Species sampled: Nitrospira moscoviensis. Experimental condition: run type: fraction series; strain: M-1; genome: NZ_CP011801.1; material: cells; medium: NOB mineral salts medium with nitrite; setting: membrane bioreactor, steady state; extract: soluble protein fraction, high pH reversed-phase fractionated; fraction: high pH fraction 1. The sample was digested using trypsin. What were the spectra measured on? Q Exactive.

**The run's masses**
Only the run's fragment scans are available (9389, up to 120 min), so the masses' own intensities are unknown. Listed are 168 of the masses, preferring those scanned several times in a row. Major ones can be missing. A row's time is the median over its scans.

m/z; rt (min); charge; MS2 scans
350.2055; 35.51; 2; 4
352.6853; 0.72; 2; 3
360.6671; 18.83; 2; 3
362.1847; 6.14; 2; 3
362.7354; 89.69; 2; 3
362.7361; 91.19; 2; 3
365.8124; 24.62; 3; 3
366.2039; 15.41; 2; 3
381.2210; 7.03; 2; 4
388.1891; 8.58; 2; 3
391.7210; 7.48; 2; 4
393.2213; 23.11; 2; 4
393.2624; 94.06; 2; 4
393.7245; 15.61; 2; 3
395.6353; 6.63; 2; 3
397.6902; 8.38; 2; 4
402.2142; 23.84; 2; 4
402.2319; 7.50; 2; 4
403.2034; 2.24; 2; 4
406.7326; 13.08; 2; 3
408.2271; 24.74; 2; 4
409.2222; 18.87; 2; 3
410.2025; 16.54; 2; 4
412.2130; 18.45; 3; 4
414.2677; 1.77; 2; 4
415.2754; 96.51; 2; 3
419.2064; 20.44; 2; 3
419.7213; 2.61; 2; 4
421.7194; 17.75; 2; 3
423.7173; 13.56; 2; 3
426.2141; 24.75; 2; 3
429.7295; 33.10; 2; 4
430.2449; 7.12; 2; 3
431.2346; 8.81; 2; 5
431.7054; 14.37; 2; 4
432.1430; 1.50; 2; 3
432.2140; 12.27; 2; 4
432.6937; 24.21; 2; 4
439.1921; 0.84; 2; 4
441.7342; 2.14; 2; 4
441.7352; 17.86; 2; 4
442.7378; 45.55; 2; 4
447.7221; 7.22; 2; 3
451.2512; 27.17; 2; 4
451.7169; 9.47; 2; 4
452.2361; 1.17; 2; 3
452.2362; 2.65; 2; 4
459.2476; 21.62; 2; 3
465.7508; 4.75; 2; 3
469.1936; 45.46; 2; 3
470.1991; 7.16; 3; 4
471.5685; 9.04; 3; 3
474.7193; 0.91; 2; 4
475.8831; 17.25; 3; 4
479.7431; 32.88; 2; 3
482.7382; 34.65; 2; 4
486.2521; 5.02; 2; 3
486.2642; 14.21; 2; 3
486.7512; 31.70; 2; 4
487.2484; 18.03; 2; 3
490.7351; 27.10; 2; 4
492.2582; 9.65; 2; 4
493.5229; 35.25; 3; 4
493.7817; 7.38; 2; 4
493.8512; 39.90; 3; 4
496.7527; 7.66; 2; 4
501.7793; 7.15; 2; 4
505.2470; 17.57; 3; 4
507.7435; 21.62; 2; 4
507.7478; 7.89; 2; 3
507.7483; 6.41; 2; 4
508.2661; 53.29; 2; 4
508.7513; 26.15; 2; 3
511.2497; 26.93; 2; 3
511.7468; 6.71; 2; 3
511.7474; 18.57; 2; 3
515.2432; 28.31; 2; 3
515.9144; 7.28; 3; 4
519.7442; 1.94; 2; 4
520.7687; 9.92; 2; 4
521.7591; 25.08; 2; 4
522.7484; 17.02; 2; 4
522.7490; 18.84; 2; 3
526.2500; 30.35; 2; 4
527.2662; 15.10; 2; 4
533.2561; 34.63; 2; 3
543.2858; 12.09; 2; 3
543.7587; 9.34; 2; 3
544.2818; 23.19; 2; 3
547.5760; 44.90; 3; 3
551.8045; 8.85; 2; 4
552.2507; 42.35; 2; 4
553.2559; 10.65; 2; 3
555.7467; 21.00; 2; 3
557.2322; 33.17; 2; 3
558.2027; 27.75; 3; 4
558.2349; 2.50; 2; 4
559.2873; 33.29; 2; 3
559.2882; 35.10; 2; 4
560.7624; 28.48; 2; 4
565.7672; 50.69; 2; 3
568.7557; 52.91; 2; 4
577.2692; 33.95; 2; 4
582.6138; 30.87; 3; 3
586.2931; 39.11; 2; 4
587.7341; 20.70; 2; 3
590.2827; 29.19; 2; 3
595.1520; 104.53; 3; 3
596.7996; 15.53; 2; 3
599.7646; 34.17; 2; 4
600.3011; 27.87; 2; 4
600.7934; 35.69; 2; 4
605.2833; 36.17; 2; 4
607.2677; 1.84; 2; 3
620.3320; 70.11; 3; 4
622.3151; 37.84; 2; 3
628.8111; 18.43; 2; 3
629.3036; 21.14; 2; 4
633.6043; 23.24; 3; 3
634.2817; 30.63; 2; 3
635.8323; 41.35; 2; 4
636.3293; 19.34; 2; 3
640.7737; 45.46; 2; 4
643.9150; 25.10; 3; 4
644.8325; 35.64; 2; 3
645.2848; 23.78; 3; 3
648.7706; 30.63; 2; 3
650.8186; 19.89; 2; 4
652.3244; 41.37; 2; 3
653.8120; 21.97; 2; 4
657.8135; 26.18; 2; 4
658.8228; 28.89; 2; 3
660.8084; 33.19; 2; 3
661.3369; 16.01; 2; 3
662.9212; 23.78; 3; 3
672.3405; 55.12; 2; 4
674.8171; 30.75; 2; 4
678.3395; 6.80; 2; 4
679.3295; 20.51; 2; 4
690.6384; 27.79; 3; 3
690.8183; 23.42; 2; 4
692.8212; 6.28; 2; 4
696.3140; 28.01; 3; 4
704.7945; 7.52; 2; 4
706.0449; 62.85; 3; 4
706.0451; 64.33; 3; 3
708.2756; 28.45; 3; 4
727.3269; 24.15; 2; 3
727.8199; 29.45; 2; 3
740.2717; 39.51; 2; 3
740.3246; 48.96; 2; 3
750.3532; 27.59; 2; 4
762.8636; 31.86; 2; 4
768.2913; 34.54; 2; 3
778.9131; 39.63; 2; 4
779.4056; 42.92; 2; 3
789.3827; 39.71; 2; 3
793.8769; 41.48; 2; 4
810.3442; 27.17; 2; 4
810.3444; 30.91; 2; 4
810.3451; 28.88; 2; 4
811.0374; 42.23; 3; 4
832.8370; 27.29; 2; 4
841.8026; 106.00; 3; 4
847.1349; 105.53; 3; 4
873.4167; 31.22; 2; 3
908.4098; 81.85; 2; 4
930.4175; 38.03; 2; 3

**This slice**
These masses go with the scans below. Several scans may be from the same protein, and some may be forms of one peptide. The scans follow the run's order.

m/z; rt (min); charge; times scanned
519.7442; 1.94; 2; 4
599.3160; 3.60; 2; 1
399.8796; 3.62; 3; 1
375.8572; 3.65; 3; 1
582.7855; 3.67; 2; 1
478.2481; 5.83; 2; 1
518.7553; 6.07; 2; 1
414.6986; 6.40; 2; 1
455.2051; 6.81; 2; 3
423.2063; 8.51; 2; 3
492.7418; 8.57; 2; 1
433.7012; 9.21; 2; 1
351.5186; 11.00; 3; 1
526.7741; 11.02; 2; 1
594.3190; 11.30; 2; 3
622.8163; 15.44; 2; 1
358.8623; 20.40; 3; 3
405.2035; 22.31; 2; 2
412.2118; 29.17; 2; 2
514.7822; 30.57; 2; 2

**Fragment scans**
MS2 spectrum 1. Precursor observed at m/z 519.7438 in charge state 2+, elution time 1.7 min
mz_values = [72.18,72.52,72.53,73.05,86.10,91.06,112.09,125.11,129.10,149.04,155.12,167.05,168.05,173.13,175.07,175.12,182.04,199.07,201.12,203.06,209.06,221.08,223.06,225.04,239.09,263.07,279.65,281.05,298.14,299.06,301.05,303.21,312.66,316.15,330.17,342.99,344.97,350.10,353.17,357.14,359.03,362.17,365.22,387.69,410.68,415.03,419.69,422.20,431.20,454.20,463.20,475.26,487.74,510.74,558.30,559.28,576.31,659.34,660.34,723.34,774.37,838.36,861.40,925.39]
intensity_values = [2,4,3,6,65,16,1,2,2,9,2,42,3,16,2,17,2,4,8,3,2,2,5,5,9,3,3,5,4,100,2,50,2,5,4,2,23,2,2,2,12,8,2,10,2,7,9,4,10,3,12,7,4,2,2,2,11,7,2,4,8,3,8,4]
Annotated peaks: 175.12 y1 +R, 303.21 y2 +K, 475.26 y4 +GD, 576.31 y5 +T, 723.34 y6 +M[Oxidation], 362.17 y6²⁺, 838.36 y7 +D, 419.69 y7²⁺, 463.20 y8²⁺ +S, 201.12 b2 +LS, 316.15 b3 +D, 558.30 y5-H2O, 559.28 y5-NH3, 279.65 y5-H2O²⁺, 659.34 y6-CH4SO, 330.17 y6-CH4SO²⁺, 353.17 y6-H2O²⁺, 774.37 y7-CH4SO, 387.69 y7-CH4SO²⁺, 410.68 y7-H2O²⁺, 861.40 y8-CH4SO, 431.20 y8-CH4SO²⁺, 454.20 y8-H2O²⁺, 298.14 b3-H2O, 173.13 a2, 487.74 prec-CH4SO²⁺, 510.74 prec-H2O²⁺, 175.07 internal-SD-CO, 203.06 internal-SD, 263.07 internal-DM[Oxidation], 350.10 internal-SDM[Oxidation], 86.10 immonium L/I, 112.09 immonium R-NH3
Call: LSDM[Oxidation]TGDKR
P(correct): 0.99
Source protein: Putative Nitrite oxidoreductase, alpha subunit (NITMOv2_4538, A0A0K2GJY5)

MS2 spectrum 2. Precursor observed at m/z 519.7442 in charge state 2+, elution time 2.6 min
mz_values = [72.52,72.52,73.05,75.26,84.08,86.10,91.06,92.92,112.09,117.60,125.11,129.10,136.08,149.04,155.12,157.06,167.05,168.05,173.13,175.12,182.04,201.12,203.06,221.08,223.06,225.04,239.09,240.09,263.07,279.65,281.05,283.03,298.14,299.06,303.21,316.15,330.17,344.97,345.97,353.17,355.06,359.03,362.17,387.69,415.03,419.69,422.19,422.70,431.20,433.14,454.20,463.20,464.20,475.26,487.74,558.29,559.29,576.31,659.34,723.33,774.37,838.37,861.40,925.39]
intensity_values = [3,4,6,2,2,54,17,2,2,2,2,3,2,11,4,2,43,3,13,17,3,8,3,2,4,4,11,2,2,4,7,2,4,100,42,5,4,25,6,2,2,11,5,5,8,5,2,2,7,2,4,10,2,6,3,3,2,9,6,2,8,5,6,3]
Same precursor as scan 1. Shared peaks include scan 1's y2, y4, y5, y6, y6²⁺, y7, y7²⁺ and y8²⁺.
Annotated peaks: 175.12 y1 +R, 303.21 y2 +K, 475.26 y4 +GD, 576.31 y5 +T, 723.33 y6 +M[Oxidation], 362.17 y6²⁺, 838.37 y7 +D, 419.69 y7²⁺, 925.39 y8 +S, 463.20 y8²⁺, 201.12 b2 +LS, 316.15 b3 +D, 558.29 y5-H2O, 279.65 y5-H2O²⁺, 659.34 y6-CH4SO, 330.17 y6-CH4SO²⁺, 353.17 y6-H2O²⁺, 774.37 y7-CH4SO, 387.69 y7-CH4SO²⁺, 861.40 y8-CH4SO, 431.20 y8-CH4SO²⁺, 454.20 y8-H2O²⁺, 298.14 b3-H2O, 173.13 a2, 487.74 prec-CH4SO²⁺, 84.08 immonium K-NH3, 86.10 immonium L/I, 112.09 immonium R-NH3
Call: LSDM[Oxidation]TGDKR
P(correct): 0.99
Source protein: Putative Nitrite oxidoreductase, alpha subunit (NITMOv2_4538, A0A0K2GJY5)

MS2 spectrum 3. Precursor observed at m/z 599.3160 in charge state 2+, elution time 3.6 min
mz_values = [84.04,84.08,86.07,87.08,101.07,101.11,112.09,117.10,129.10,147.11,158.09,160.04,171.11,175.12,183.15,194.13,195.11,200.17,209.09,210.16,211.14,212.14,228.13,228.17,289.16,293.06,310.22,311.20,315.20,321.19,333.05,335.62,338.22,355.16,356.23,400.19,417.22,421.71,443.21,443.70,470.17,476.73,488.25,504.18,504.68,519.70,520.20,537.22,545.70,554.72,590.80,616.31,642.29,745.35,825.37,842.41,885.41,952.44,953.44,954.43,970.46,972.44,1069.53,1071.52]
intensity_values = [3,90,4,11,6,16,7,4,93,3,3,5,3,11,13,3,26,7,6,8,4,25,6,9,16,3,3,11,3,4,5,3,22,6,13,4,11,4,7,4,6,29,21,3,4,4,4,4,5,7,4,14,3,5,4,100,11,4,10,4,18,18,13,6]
Annotated peaks: 175.12 y1 +R, 289.16 y3 +GG, 417.22 y4 +Q, 488.25 y5 +A, 616.31 y6 +Q, 745.35 y7 +E, 842.41 y8 +P, 421.71 y8²⁺, 970.46 y9 +Q, 1069.53 y10 +V, 228.17 b2 +KV, 356.23 b3 +Q, 158.09 y1-NH3, 400.19 y4-NH3, 953.44 y9-NH3, 476.73 y9-H2O²⁺, 210.16 b2-H2O, 211.14 b2-NH3, 338.22 b3-H2O, 101.11 a1, 200.17 a2, 590.80 prec-NH3²⁺, 228.13 internal-VQ, 355.16 internal-QPE, 84.04 immonium E-H2O, 84.08 immonium K-NH3, 101.07 immonium Q, 112.09 immonium R-NH3
Call: KVQPEQAQGGR
P(correct): 0.99
Source protein: a variant or close relative of Putative Nitrite oxidoreductase, alpha subunit (NITMOv2_4538, A0A0K2GJY5)

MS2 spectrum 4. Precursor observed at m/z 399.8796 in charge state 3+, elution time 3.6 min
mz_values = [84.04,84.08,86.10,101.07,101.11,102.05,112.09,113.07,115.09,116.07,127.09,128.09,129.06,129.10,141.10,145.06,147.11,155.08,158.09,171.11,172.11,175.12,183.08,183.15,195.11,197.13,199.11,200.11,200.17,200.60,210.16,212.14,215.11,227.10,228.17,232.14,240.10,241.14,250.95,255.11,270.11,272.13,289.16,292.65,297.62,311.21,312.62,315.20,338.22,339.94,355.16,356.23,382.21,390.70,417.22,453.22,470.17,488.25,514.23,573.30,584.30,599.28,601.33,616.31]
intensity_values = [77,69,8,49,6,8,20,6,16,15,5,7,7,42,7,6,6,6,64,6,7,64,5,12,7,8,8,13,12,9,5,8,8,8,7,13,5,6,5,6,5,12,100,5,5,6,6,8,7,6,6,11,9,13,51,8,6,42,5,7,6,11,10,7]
The same neutral mass as scan 3, in a different charge state and at about the same time. The peaks in common include scan 3's b2, b3, y1, y3, y4, y5 and y6.
Annotated peaks: 175.12 y1 +R, 232.14 y2 +G, 289.16 y3 +G, 417.22 y4 +Q, 488.25 y5 +A, 616.31 y6 +Q, 228.17 b2 +KV, 356.23 b3 +Q, 158.09 y1-NH3, 215.11 y2-NH3, 272.13 y3-NH3, 200.60 y4-NH3²⁺, 599.28 y6-NH3, 210.16 b2-H2O, 338.22 b3-H2O, 382.21 b7-H2O²⁺, 101.11 a1, 200.17 a2, 199.11 internal-PE-CO, 227.10 internal-PE, 355.16 internal-QPE, 84.04 immonium E-H2O, 84.08 immonium K-NH3, 101.07 immonium Q, 102.05 immonium E, 112.09 immonium R-NH3
Call: KVQPEQAQGGR
P(correct): 0.99
Source protein: a variant or close relative of Putative Nitrite oxidoreductase, alpha subunit (NITMOv2_4538, A0A0K2GJY5)

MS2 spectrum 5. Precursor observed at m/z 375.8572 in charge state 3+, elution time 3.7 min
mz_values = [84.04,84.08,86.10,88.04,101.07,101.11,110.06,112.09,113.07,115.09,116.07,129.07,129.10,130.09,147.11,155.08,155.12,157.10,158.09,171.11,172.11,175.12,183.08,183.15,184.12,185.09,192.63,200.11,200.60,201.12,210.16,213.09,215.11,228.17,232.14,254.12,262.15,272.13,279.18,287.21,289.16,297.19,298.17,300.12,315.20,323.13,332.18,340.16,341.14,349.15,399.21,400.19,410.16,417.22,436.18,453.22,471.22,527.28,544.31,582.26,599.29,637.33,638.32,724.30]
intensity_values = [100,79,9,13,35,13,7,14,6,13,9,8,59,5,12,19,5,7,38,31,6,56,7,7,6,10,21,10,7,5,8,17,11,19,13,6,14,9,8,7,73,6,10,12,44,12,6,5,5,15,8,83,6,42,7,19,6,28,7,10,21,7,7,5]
Annotated peaks: 175.12 y1 +R, 232.14 y2 +G, 289.16 y3 +G, 417.22 y4 +Q, 599.29 y6 +Q[Ammonia-loss]A, 228.17 b2 +KV, 315.20 b3 +S, 527.28 b5 +PD, 158.09 y1-NH3, 215.11 y2-NH3, 272.13 y3-NH3, 399.21 y4-H2O, 400.19 y4-NH3, 200.60 y4-NH3²⁺, 471.22 y5-NH3, 582.26 y6-NH3, 349.15 y7-NH3²⁺, 210.16 b2-H2O, 297.19 b3-H2O, 298.17 b3-NH3, 101.11 a1, 287.21 a3, 155.08 internal-Q[Ammonia-loss]A-CO, 157.10 internal-SP-CO, 183.08 internal-Q[Ammonia-loss]A, 185.09 internal-SP, 213.09 internal-PD, 300.12 internal-SPD, 84.04 immonium Q-NH3, 84.08 immonium K-NH3, 88.04 immonium D, 101.07 immonium Q, 112.09 immonium R-NH3
Call: KVSPDQ[Ammonia-loss]AQGGR
P(correct): 0.60
Other contenders: KVSPDQAQ[Ammonia-loss]GGR (0.05)
The fragments leave the site open.
Source protein: Putative Nitrite oxidoreductase, alpha subunit (NITMOv2_4538, A0A0K2GJY5), if the peptide is right

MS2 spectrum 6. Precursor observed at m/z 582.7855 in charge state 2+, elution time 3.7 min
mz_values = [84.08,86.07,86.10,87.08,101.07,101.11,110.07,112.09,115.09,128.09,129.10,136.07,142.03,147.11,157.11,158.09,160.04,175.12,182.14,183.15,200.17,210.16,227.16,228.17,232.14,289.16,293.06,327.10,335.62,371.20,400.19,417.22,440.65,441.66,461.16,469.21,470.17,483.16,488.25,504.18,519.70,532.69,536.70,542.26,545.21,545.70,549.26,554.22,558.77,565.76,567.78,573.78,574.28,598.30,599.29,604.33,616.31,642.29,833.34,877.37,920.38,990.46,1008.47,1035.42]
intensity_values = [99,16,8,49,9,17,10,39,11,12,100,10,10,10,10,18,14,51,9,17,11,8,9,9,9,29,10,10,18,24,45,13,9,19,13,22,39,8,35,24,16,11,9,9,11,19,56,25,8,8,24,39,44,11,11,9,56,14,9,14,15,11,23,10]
Annotated peaks: 175.12 y1 +R, 232.14 y2 +G, 289.16 y3 +G, 417.22 y4 +Q, 488.25 y5 +A, 616.31 y6 +Q, 469.21 y9²⁺ +SPD[Cation:Na], 228.17 b2 +KV, 549.26 b5 +SPD[Cation:Na], 990.46 b10, 157.11 y1-H2O, 158.09 y1-NH3, 400.19 y4-NH3, 599.29 y6-NH3, 833.34 y8-NH3, 920.38 y9-NH3, 210.16 b2-H2O, 101.11 a1, 200.17 a2, 573.78 prec-H2O²⁺, 574.28 prec-NH3²⁺, 84.08 immonium K-NH3, 101.07 immonium Q, 112.09 immonium R-NH3
Call: KVSPDQAQGGR + a sodium ion in place of a proton (+21.982 Da) (site open)
P(correct): 0.90
Source protein: Putative Nitrite oxidoreductase, alpha subunit (NITMOv2_4538, A0A0K2GJY5)

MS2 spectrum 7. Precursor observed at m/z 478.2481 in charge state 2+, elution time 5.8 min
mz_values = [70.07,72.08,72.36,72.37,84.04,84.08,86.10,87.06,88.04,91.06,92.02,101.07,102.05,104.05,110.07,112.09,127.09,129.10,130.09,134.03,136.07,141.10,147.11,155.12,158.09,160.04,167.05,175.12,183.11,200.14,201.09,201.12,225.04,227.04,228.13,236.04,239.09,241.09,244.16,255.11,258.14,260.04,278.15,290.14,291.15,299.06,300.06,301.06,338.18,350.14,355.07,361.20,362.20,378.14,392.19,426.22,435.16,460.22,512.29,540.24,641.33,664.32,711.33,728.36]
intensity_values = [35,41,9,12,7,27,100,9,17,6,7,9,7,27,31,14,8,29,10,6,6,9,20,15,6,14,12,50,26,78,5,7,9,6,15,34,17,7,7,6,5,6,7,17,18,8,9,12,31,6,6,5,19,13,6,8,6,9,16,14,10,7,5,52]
Annotated peaks: 175.12 y1 +R, 512.29 y4 +THV, 641.33 y5 +E, 728.36 y6 +S, 228.13 b2 +NL, 158.09 y1-NH3, 711.33 y6-NH3, 87.06 a1, 200.14 a2, 338.18 internal-THV, 72.08 immonium V, 84.04 immonium E-H2O, 86.10 immonium L/I, 102.05 immonium E, 110.07 immonium H, 112.09 immonium R-NH3
Call: NLSETHVR
P(correct): 0.98
Source protein: ParB-like N-terminal domain-containing protein (NITMOv2_0036, A0A0K2G6C6)

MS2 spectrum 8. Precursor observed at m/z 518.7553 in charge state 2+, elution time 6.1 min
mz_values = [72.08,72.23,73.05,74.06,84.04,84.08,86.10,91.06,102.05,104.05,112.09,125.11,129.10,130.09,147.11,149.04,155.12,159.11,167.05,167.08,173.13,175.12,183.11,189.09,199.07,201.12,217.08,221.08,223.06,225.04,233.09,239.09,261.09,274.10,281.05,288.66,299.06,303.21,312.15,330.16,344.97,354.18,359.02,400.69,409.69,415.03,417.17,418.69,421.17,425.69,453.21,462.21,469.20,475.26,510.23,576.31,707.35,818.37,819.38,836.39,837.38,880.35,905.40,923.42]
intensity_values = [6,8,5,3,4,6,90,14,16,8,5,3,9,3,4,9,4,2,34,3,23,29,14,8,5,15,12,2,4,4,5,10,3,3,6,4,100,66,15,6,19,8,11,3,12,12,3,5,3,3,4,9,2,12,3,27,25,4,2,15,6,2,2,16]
Annotated peaks: 175.12 y1 +R, 303.21 y2 +K, 475.26 y4 +GD, 576.31 y5 +T, 288.66 y5²⁺, 707.35 y6 +M, 354.18 y6²⁺, 836.39 y7 +E, 418.69 y7²⁺, 923.42 y8 +S, 462.21 y8²⁺, 201.12 b2 +LS, 330.16 b3 +E, 818.37 y7-H2O, 409.69 y7-H2O²⁺, 905.40 y8-H2O, 453.21 y8-H2O²⁺, 183.11 b2-H2O, 312.15 b3-H2O, 173.13 a2, 189.09 internal-SE-CO, 199.07 internal-SE-H2O, 217.08 internal-SE, 233.09 internal-MT, 261.09 internal-EM, 274.10 internal-TGD, 74.06 immonium T, 84.04 immonium E-H2O, 84.08 immonium K-NH3, 86.10 immonium L/I, 102.05 immonium E, 104.05 immonium M, 112.09 immonium R-NH3
Call: LSEMTGDKR
P(correct): 0.99
Source protein: a variant or close relative of Putative Nitrite oxidoreductase, alpha subunit (NITMOv2_4538, A0A0K2GJY5)

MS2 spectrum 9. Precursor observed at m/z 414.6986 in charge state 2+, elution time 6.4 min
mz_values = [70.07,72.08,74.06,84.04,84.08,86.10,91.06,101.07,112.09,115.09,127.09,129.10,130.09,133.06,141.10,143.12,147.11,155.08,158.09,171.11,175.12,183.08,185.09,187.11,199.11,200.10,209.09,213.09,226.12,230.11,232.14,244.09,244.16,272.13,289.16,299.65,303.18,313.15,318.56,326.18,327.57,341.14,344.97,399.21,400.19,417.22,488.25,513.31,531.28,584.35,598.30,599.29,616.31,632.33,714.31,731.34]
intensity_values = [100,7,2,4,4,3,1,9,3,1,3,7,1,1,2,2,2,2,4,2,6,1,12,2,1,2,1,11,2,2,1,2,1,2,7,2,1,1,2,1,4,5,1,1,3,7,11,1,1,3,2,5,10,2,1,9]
Compared with scan 6, this peptide measures about 336.17 Da lighter. The peaks in common include scan 6's y1, y2, y3, y4, y5 and y6. Moved by the same mass: that scan's b5 to 213.09 (b2 here).
Annotated peaks: 175.12 y1 +R, 232.14 y2 +G, 289.16 y3 +G, 417.22 y4 +Q, 488.25 y5 +A, 616.31 y6 +Q, 731.34 y7 +D, 213.09 b2 +PD, 341.14 b3 +Q, 158.09 y1-NH3, 272.13 y3-NH3, 399.21 y4-H2O, 400.19 y4-NH3, 599.29 y6-NH3, 714.31 y7-NH3, 185.09 a2, 313.15 a3, 200.10 internal-QA, 244.09 internal-DQ, 70.07 immonium P, 84.04 immonium Q-NH3, 101.07 immonium Q, 112.09 immonium R-NH3
Call: PDQAQGGR
P(correct): 0.99
Source protein: Putative Nitrite oxidoreductase, alpha subunit (NITMOv2_4538, A0A0K2GJY5)

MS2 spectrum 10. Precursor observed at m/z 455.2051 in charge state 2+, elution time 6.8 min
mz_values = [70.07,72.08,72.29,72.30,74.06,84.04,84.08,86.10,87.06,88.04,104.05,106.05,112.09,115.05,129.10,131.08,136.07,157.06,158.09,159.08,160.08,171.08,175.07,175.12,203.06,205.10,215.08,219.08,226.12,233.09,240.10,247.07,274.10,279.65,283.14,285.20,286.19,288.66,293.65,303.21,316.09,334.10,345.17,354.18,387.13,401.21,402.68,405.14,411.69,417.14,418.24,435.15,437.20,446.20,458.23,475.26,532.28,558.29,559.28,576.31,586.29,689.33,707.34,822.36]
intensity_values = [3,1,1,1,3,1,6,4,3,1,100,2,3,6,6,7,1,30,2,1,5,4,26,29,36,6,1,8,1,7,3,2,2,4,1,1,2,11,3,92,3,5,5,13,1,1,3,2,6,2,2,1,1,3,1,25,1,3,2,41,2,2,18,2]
Relative to scan 1, the neutral mass is about 129.08 Da lighter. Recurring here: scan 1's y1, y2, y4 and y5.
Annotated peaks: 175.12 y1 +R, 303.21 y2 +K, 418.24 y3 +D, 475.26 y4 +G, 576.31 y5 +T, 288.66 y5²⁺, 707.34 y6 +M, 354.18 y6²⁺, 411.69 y7²⁺ +D, 203.06 b2 +SD, 334.10 b3 +M, 435.15 b4 +T, 158.09 y1-NH3, 285.20 y2-H2O, 286.19 y2-NH3, 401.21 y3-NH3, 458.23 y4-NH3, 558.29 y5-H2O, 559.28 y5-NH3, 279.65 y5-H2O²⁺, 689.33 y6-H2O, 345.17 y6-H2O²⁺, 402.68 y7-H2O²⁺, 316.09 b3-H2O, 417.14 b4-H2O, 175.07 a2, 446.20 prec-H2O²⁺, 131.08 internal-TG-CO, 159.08 internal-TG, 205.10 internal-MT-CO, 215.08 internal-MT-H2O, 219.08 internal-DM-CO, 233.09 internal-MT, 247.07 internal-DM, 274.10 internal-TGD, 405.14 internal-DMTG, 74.06 immonium T, 84.08 immonium K-NH3, 88.04 immonium D, 104.05 immonium M, 112.09 immonium R-NH3
Call: SDMTGDKR
P(correct): 0.99
Source protein: Putative Nitrite oxidoreductase, alpha subunit (NITMOv2_4538, A0A0K2GJY5)

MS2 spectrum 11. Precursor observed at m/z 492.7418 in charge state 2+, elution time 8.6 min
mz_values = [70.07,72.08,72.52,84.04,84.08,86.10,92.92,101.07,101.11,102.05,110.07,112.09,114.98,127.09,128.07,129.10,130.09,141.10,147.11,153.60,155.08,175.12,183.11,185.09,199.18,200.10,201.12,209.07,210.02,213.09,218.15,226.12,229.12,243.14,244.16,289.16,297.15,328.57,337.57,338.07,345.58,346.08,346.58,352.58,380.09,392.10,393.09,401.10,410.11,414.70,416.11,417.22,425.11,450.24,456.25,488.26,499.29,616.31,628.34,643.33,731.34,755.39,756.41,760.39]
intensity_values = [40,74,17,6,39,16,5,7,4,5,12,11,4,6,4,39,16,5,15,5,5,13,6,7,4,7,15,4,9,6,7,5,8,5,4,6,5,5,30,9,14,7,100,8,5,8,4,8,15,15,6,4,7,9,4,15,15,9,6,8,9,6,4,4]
Against scan 9, this peptide measures about 156.09 Da heavier. Recurring here: scan 9's y1, y3, y4, y5, y6 and y7.
Annotated peaks: 175.12 y1 +R, 289.16 y3 +GG, 417.22 y4 +Q, 488.26 y5 +A, 616.31 y6 +Q, 731.34 y7 +D, 414.70 y8²⁺ +P, 129.10 a2, 70.07 immonium P, 72.08 immonium V, 84.04 immonium Q-NH3, 101.07 immonium Q, 112.09 immonium R-NH3
Call: VGPDQAQGGR
P(correct): 0.95
Source protein: a variant or close relative of Putative Nitrite oxidoreductase, alpha subunit (NITMOv2_4538, A0A0K2GJY5)

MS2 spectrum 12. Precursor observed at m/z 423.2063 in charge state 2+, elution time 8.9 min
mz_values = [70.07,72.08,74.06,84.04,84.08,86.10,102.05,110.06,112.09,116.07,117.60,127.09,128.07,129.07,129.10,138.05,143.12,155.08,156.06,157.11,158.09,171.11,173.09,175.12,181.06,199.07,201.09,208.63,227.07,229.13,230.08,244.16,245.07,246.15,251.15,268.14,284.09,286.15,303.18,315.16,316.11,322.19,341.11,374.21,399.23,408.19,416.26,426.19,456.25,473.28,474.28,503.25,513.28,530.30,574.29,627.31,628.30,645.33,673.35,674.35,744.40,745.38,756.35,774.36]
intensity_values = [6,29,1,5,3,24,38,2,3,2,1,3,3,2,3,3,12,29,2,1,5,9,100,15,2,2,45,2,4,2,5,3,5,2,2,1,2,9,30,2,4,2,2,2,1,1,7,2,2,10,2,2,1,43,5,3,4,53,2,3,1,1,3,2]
Annotated peaks: 175.12 y1 +R, 246.15 y2 +A, 303.18 y3 +G, 416.26 y4 +I, 208.63 y4²⁺, 473.28 y5 +G, 530.30 y6 +G, 645.33 y7 +D, 774.36 y8 +E, 201.09 b2 +AE, 316.11 b3 +D, 157.11 y1-H2O, 158.09 y1-NH3, 229.13 y2-NH3, 286.15 y3-NH3, 399.23 y4-NH3, 456.25 y5-NH3, 513.28 y6-NH3, 627.31 y7-H2O, 628.30 y7-NH3, 173.09 a2, 129.07 internal-GA, 143.12 internal-GI-CO, 171.11 internal-GI, 227.07 internal-ED-H2O, 230.08 internal-DGG, 245.07 internal-ED, 84.04 immonium E-H2O, 86.10 immonium L/I, 102.05 immonium E, 112.09 immonium R-NH3
Call: AEDGGIGAR
P(correct): 0.99
Source protein: Putative Nitrite oxidoreductase, alpha subunit (NITMOv2_4538, A0A0K2GJY5)

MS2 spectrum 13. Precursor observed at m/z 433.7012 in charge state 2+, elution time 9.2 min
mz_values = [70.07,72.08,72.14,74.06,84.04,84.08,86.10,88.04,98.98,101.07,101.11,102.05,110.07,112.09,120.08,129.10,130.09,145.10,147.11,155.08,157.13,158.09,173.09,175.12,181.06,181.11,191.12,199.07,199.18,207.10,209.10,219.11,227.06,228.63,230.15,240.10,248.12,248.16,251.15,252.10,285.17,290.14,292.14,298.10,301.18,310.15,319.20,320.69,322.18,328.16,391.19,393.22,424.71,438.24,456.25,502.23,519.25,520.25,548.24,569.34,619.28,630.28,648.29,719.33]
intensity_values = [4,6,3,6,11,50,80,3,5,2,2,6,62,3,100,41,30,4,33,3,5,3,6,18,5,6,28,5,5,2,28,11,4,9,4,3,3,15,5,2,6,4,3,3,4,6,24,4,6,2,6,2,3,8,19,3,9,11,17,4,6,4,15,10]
Annotated peaks: 175.12 y1 +R, 290.14 y2 +D, 391.19 y3 +T, 519.25 y4 +Q, 648.29 y5 +E, 719.33 y6 +A, 219.11 b2 +FA, 158.09 y1-NH3, 502.23 y4-NH3, 630.28 y5-H2O, 191.12 a2, 74.06 immonium T, 84.04 immonium E-H2O, 88.04 immonium D, 101.07 immonium Q, 102.05 immonium E, 112.09 immonium R-NH3, 120.08 immonium F
Call: FAEQTDR
P(correct): 0.99
Source protein: Argininosuccinate lyase (argH, A0A0K2G7A4)

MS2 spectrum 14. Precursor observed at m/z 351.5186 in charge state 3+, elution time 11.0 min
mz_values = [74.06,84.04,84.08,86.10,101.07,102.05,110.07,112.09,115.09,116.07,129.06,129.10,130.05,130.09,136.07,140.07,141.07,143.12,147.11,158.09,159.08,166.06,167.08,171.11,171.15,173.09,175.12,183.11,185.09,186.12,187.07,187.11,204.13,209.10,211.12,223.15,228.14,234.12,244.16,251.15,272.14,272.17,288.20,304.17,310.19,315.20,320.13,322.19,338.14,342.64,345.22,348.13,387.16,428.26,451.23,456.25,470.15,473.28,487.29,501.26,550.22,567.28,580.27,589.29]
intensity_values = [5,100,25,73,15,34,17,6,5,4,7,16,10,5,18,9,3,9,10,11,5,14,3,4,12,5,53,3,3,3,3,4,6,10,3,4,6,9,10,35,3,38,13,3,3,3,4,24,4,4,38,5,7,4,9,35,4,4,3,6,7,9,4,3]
Annotated peaks: 175.12 y1 +R, 288.20 y2 +L, 345.22 y3 +G, 473.28 y4 +Q, 251.15 b2 +IH, 322.19 b3 +A, 451.23 b4 +E, 580.27 b5 +E, 158.09 y1-NH3, 456.25 y4-NH3, 304.17 b3-H2O, 223.15 a2, 320.13 internal-HAE-H2O, 338.14 internal-HAE, 84.04 immonium E-H2O, 86.10 immonium L/I, 101.07 immonium Q, 102.05 immonium E, 110.07 immonium H, 112.09 immonium R-NH3
Call: IHAEEQGLR
P(correct): 0.99
Source protein: Nitrogen assimilation regulatory protein NtrX (ntrX, A0A0K2G9K9)

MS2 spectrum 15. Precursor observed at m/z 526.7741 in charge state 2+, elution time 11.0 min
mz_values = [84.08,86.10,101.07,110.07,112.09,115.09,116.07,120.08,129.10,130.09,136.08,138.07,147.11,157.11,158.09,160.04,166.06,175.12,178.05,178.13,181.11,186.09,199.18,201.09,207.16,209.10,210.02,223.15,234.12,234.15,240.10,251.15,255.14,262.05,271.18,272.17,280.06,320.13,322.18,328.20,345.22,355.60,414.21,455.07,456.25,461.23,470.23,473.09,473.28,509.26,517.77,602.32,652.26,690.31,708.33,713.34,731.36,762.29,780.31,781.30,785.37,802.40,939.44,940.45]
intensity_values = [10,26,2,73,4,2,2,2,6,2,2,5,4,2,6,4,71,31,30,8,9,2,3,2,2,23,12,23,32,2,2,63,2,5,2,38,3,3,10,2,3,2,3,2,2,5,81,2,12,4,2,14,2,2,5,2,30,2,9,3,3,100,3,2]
Same neutral mass as scan 14, in a different charge state and at about the same time. Recurring here: that scan's b2, b3, y1, y3 and y4.
Annotated peaks: 175.12 y1 +R, 345.22 y3 +GL, 473.28 y4 +Q, 602.32 y5 +E, 731.36 y6 +E, 802.40 y7 +A, 470.23 y8²⁺ +H, 251.15 b2 +IH, 322.18 b3 +A, 708.33 b6 +EEQ, 157.11 y1-H2O, 158.09 y1-NH3, 271.18 y2-NH3, 328.20 y3-NH3, 456.25 y4-NH3, 785.37 y7-NH3, 461.23 y8-H2O²⁺, 690.31 b6-H2O, 223.15 a2, 517.77 prec-H2O²⁺, 181.11 internal-HA-CO, 186.09 internal-QG, 201.09 internal-AE, 209.10 internal-HA, 86.10 immonium L/I, 101.07 immonium Q, 110.07 immonium H, 112.09 immonium R-NH3
Call: IHAEEQGLR
P(correct): 0.99
Source protein: Nitrogen assimilation regulatory protein NtrX (ntrX, A0A0K2G9K9)

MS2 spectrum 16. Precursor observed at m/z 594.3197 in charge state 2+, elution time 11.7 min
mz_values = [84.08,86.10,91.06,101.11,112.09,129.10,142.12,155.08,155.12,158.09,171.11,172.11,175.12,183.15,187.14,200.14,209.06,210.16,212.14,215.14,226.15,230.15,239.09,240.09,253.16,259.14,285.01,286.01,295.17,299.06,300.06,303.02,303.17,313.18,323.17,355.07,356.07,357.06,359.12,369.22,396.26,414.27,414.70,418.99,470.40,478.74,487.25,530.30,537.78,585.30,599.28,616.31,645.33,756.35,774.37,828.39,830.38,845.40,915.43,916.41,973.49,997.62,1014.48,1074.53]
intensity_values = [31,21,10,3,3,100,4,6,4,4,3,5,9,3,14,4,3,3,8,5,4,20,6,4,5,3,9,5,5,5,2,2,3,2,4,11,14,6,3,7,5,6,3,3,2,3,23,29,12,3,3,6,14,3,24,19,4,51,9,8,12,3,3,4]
Compared with scan 12, this peptide measures about 342.23 Da heavier. The peaks in common include scan 12's y1, y3, y6, y7 and y8.
Annotated peaks: 175.12 y1 +R, 303.17 y3 +GA, 530.30 y6 +GGI, 645.33 y7 +D, 323.17 y7²⁺, 774.37 y8 +E, 845.40 y9 +A, 973.49 y10 +K, 487.25 y10²⁺, 1074.53 y11 +T, 537.78 y11²⁺, 215.14 b2 +IT, 414.27 b4 +KA, 158.09 y1-NH3, 756.35 y8-H2O, 828.39 y9-NH3, 414.70 y9-NH3²⁺, 478.74 y10-NH3²⁺, 396.26 b4-H2O, 187.14 a2, 171.11 internal-GI, 200.14 internal-KA, 212.14 internal-TK-H2O, 230.15 internal-TK, 359.12 internal-EDGG, 84.08 immonium K-NH3, 86.10 immonium L/I, 101.11 immonium K, 112.09 immonium R-NH3
Call: ITKAEDGGIGAR
P(correct): 0.99
Source protein: Putative Nitrite oxidoreductase, alpha subunit (NITMOv2_4538, A0A0K2GJY5)

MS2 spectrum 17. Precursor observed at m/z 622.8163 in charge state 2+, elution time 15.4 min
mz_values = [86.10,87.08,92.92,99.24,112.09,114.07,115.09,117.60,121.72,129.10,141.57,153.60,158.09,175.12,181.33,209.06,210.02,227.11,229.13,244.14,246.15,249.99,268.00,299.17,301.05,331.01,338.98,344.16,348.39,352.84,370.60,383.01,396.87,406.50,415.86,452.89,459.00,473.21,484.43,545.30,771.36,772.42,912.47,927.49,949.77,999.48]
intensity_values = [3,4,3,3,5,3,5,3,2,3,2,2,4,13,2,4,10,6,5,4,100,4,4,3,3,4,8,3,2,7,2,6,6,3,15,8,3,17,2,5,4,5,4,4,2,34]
Annotated peaks: 175.12 y1 +R, 246.15 y2 +A, 545.30 y5 +ALD, 772.42 y7 +QV, 244.14 b2 +SR, 473.21 b4 +ND, 771.36 b7 +QVA, 999.48 b9 +LD, 158.09 y1-NH3, 229.13 y2-NH3, 344.16 y3-NH3, 227.11 b2-NH3, 299.17 internal-QVA, 86.10 immonium L/I, 112.09 immonium R-NH3
Call: SRNDQVALDAR
P(correct): 0.99
Source protein: Argininosuccinate lyase (argH, A0A0K2G7A4)

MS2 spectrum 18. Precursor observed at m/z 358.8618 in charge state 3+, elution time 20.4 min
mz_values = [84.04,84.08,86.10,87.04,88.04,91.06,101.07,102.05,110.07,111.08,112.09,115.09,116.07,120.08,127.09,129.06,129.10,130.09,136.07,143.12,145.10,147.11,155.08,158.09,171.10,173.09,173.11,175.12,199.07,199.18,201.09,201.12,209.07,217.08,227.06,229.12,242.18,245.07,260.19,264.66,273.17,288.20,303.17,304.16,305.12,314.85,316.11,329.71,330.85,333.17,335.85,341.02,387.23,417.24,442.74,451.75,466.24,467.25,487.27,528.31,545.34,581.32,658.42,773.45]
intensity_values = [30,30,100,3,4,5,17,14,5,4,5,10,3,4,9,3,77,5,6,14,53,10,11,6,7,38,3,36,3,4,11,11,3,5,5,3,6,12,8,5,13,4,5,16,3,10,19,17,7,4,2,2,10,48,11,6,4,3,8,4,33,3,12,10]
Annotated peaks: 175.12 y1 +R, 304.16 y2 +E, 417.24 y3 +I, 545.34 y4 +K, 273.17 y4²⁺, 658.42 y5 +L, 329.71 y5²⁺, 773.45 y6 +D, 387.23 y6²⁺, 451.75 y7²⁺ +E, 487.27 y8²⁺ +A, 173.09 b2 +TA, 158.09 y1-NH3, 528.31 y4-NH3, 264.66 y4-NH3²⁺, 442.74 y7-H2O²⁺, 155.08 b2-H2O, 145.10 a2, 201.09 internal-AE, 201.12 internal-DL-CO, 217.08 internal-ED-CO, 227.06 internal-ED-H2O, 229.12 internal-DL, 242.18 internal-LK, 245.07 internal-ED, 316.11 internal-AED, 84.04 immonium E-H2O, 84.08 immonium K-NH3, 86.10 immonium L/I, 88.04 immonium D, 102.05 immonium E, 112.09 immonium R-NH3
Call: TAEDLKIER
P(correct): 0.99
Source protein: Nitrogen assimilation regulatory protein NtrX (ntrX, A0A0K2G9K9)

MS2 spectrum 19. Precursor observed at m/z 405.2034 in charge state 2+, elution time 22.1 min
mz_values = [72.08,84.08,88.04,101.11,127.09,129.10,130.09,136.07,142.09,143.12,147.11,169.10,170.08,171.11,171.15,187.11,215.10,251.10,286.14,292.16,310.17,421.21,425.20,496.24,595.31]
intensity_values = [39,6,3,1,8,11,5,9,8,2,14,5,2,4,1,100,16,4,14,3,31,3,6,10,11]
Annotated peaks: 147.11 y1 +K, 310.17 y2 +Y, 425.20 y3 +D, 496.24 y4 +A, 595.31 y5 +V, 215.10 b2 +DV, 129.10 y1-H2O, 130.09 y1-NH3, 292.16 y2-H2O, 88.04 a1, 187.11 a2, 143.12 internal-VA-CO, 171.11 internal-VA, 286.14 internal-VAD, 72.08 immonium V, 84.08 immonium K-NH3, 101.11 immonium K, 136.07 immonium Y
Call: DVVADYK
P(correct): 0.99
Source protein: Putative Nitrite oxidoreductase, alpha subunit (NITMOv2_4538, A0A0K2GJY5)

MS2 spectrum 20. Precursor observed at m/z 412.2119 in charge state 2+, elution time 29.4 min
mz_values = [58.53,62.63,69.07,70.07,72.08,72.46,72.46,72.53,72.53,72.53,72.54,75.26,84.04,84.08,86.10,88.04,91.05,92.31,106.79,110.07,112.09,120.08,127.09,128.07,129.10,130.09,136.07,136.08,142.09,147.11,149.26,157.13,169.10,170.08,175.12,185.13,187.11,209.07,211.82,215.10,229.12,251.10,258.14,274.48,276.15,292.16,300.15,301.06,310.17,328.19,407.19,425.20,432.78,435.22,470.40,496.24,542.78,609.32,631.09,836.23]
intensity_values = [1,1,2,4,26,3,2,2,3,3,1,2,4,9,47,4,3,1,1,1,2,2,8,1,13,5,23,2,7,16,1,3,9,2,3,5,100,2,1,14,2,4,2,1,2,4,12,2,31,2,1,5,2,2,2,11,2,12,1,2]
Annotated peaks: 147.11 y1 +K, 310.17 y2 +Y, 425.20 y3 +D, 496.24 y4 +A, 609.32 y5 +I, 215.10 b2 +DV, 328.19 b3 +I, 129.10 y1-H2O, 130.09 y1-NH3, 292.16 y2-H2O, 407.19 y3-H2O, 88.04 a1, 187.11 a2, 157.13 internal-IA-CO, 185.13 internal-IA, 300.15 internal-IAD, 72.08 immonium V, 84.08 immonium K-NH3, 86.10 immonium L/I, 136.07 immonium Y
Call: DVIADYK
P(correct): 0.99
Source protein: a variant or close relative of Putative Nitrite oxidoreductase, alpha subunit (NITMOv2_4538, A0A0K2GJY5)

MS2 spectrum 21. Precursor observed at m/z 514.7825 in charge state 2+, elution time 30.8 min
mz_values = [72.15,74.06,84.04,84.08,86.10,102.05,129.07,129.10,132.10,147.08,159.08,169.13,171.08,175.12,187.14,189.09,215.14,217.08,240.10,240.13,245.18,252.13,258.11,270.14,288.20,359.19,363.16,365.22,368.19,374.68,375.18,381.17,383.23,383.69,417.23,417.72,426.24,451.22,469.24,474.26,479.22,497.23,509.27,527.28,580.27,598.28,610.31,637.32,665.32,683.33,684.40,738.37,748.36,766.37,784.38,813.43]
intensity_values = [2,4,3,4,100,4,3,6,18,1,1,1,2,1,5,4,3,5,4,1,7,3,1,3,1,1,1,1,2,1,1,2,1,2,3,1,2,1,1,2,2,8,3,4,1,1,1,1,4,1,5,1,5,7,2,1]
Annotated peaks: 132.10 y1 +I, 245.18 y2 +I, 258.11 b2 +EQ, 683.33 b6, 784.38 b7 +T, 240.10 b2-H2O, 368.19 b3-H2O, 497.23 b4-H2O, 665.32 b6-H2O, 766.37 b7-H2O, 383.69 b7-H2O²⁺, 102.05 a1, 187.14 internal-TI-CO, 215.14 internal-TI, 252.13 internal-PAT-H2O, 270.14 internal-PAT, 383.23 internal-PATI, 74.06 immonium T, 84.04 immonium E-H2O, 84.08 immonium K-NH3, 86.10 immonium L/I
Call: EQKEPATII
P(correct): 0.98
Source protein: Peptide deformylase (def, A0A0K2GCZ5)

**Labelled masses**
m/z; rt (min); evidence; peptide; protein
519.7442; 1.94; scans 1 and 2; LSDM[Oxidation]TGDKR; Putative Nitrite oxidoreductase, alpha subunit (A0A0K2GJY5)
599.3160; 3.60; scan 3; KVQPEQAQGGR; a variant or close relative of Putative Nitrite oxidoreductase, alpha subunit (A0A0K2GJY5)
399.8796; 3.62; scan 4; KVQPEQAQGGR; a variant or close relative of Putative Nitrite oxidoreductase, alpha subunit (A0A0K2GJY5)
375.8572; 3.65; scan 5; KVSPDQ[Ammonia-loss]AQGGR (uncertain); Putative Nitrite oxidoreductase, alpha subunit (A0A0K2GJY5), if the peptide is right
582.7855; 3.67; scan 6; KVSPDQAQGGR with a sodium ion in place of a proton (+21.982 Da); the site is not settled; Putative Nitrite oxidoreductase, alpha subunit (A0A0K2GJY5)
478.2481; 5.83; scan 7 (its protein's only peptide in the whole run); NLSETHVR; ParB-like N-terminal domain-containing protein (A0A0K2G6C6) (rests on one peptide)
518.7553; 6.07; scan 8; LSEMTGDKR; a variant or close relative of Putative Nitrite oxidoreductase, alpha subunit (A0A0K2GJY5)
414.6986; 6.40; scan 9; PDQAQGGR; Putative Nitrite oxidoreductase, alpha subunit (A0A0K2GJY5)
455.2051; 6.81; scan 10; SDMTGDKR; Putative Nitrite oxidoreductase, alpha subunit (A0A0K2GJY5)
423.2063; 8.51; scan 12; AEDGGIGAR; Putative Nitrite oxidoreductase, alpha subunit (A0A0K2GJY5)
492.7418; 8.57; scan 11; VGPDQAQGGR; a variant or close relative of Putative Nitrite oxidoreductase, alpha subunit (A0A0K2GJY5)
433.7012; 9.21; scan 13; FAEQTDR; argH
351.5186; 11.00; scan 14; IHAEEQGLR; ntrX
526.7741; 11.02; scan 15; IHAEEQGLR; ntrX
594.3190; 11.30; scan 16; ITKAEDGGIGAR; Putative Nitrite oxidoreductase, alpha subunit (A0A0K2GJY5)
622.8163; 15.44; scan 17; SRNDQVALDAR; argH
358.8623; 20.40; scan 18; TAEDLKIER; ntrX
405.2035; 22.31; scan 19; DVVADYK; Putative Nitrite oxidoreductase, alpha subunit (A0A0K2GJY5)
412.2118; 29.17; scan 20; DVIADYK; a variant or close relative of Putative Nitrite oxidoreductase, alpha subunit (A0A0K2GJY5)
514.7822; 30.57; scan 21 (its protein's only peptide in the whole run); EQKEPATII; def (rests on one peptide)

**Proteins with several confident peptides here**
- Scans 1, 2, 3, 4, 6, 8, 9, 10, 11, 12, 16, 19 and 20: 11 peptides of Putative Nitrite oxidoreductase, alpha subunit (NITMOv2_4538, A0A0K2GJY5) or of its close relatives. Scan 5 may belong here too.
- Scans 13 and 17: 2 peptides of Argininosuccinate lyase (argH, A0A0K2G7A4). These scans cover residues 21-27 and 120-130 of its 469 residues.
- Scans 14, 15 and 18: 2 peptides of Nitrogen assimilation regulatory protein NtrX (ntrX, A0A0K2G9K9). These scans cover residues 328-336 and 438-446 of its 464 residues.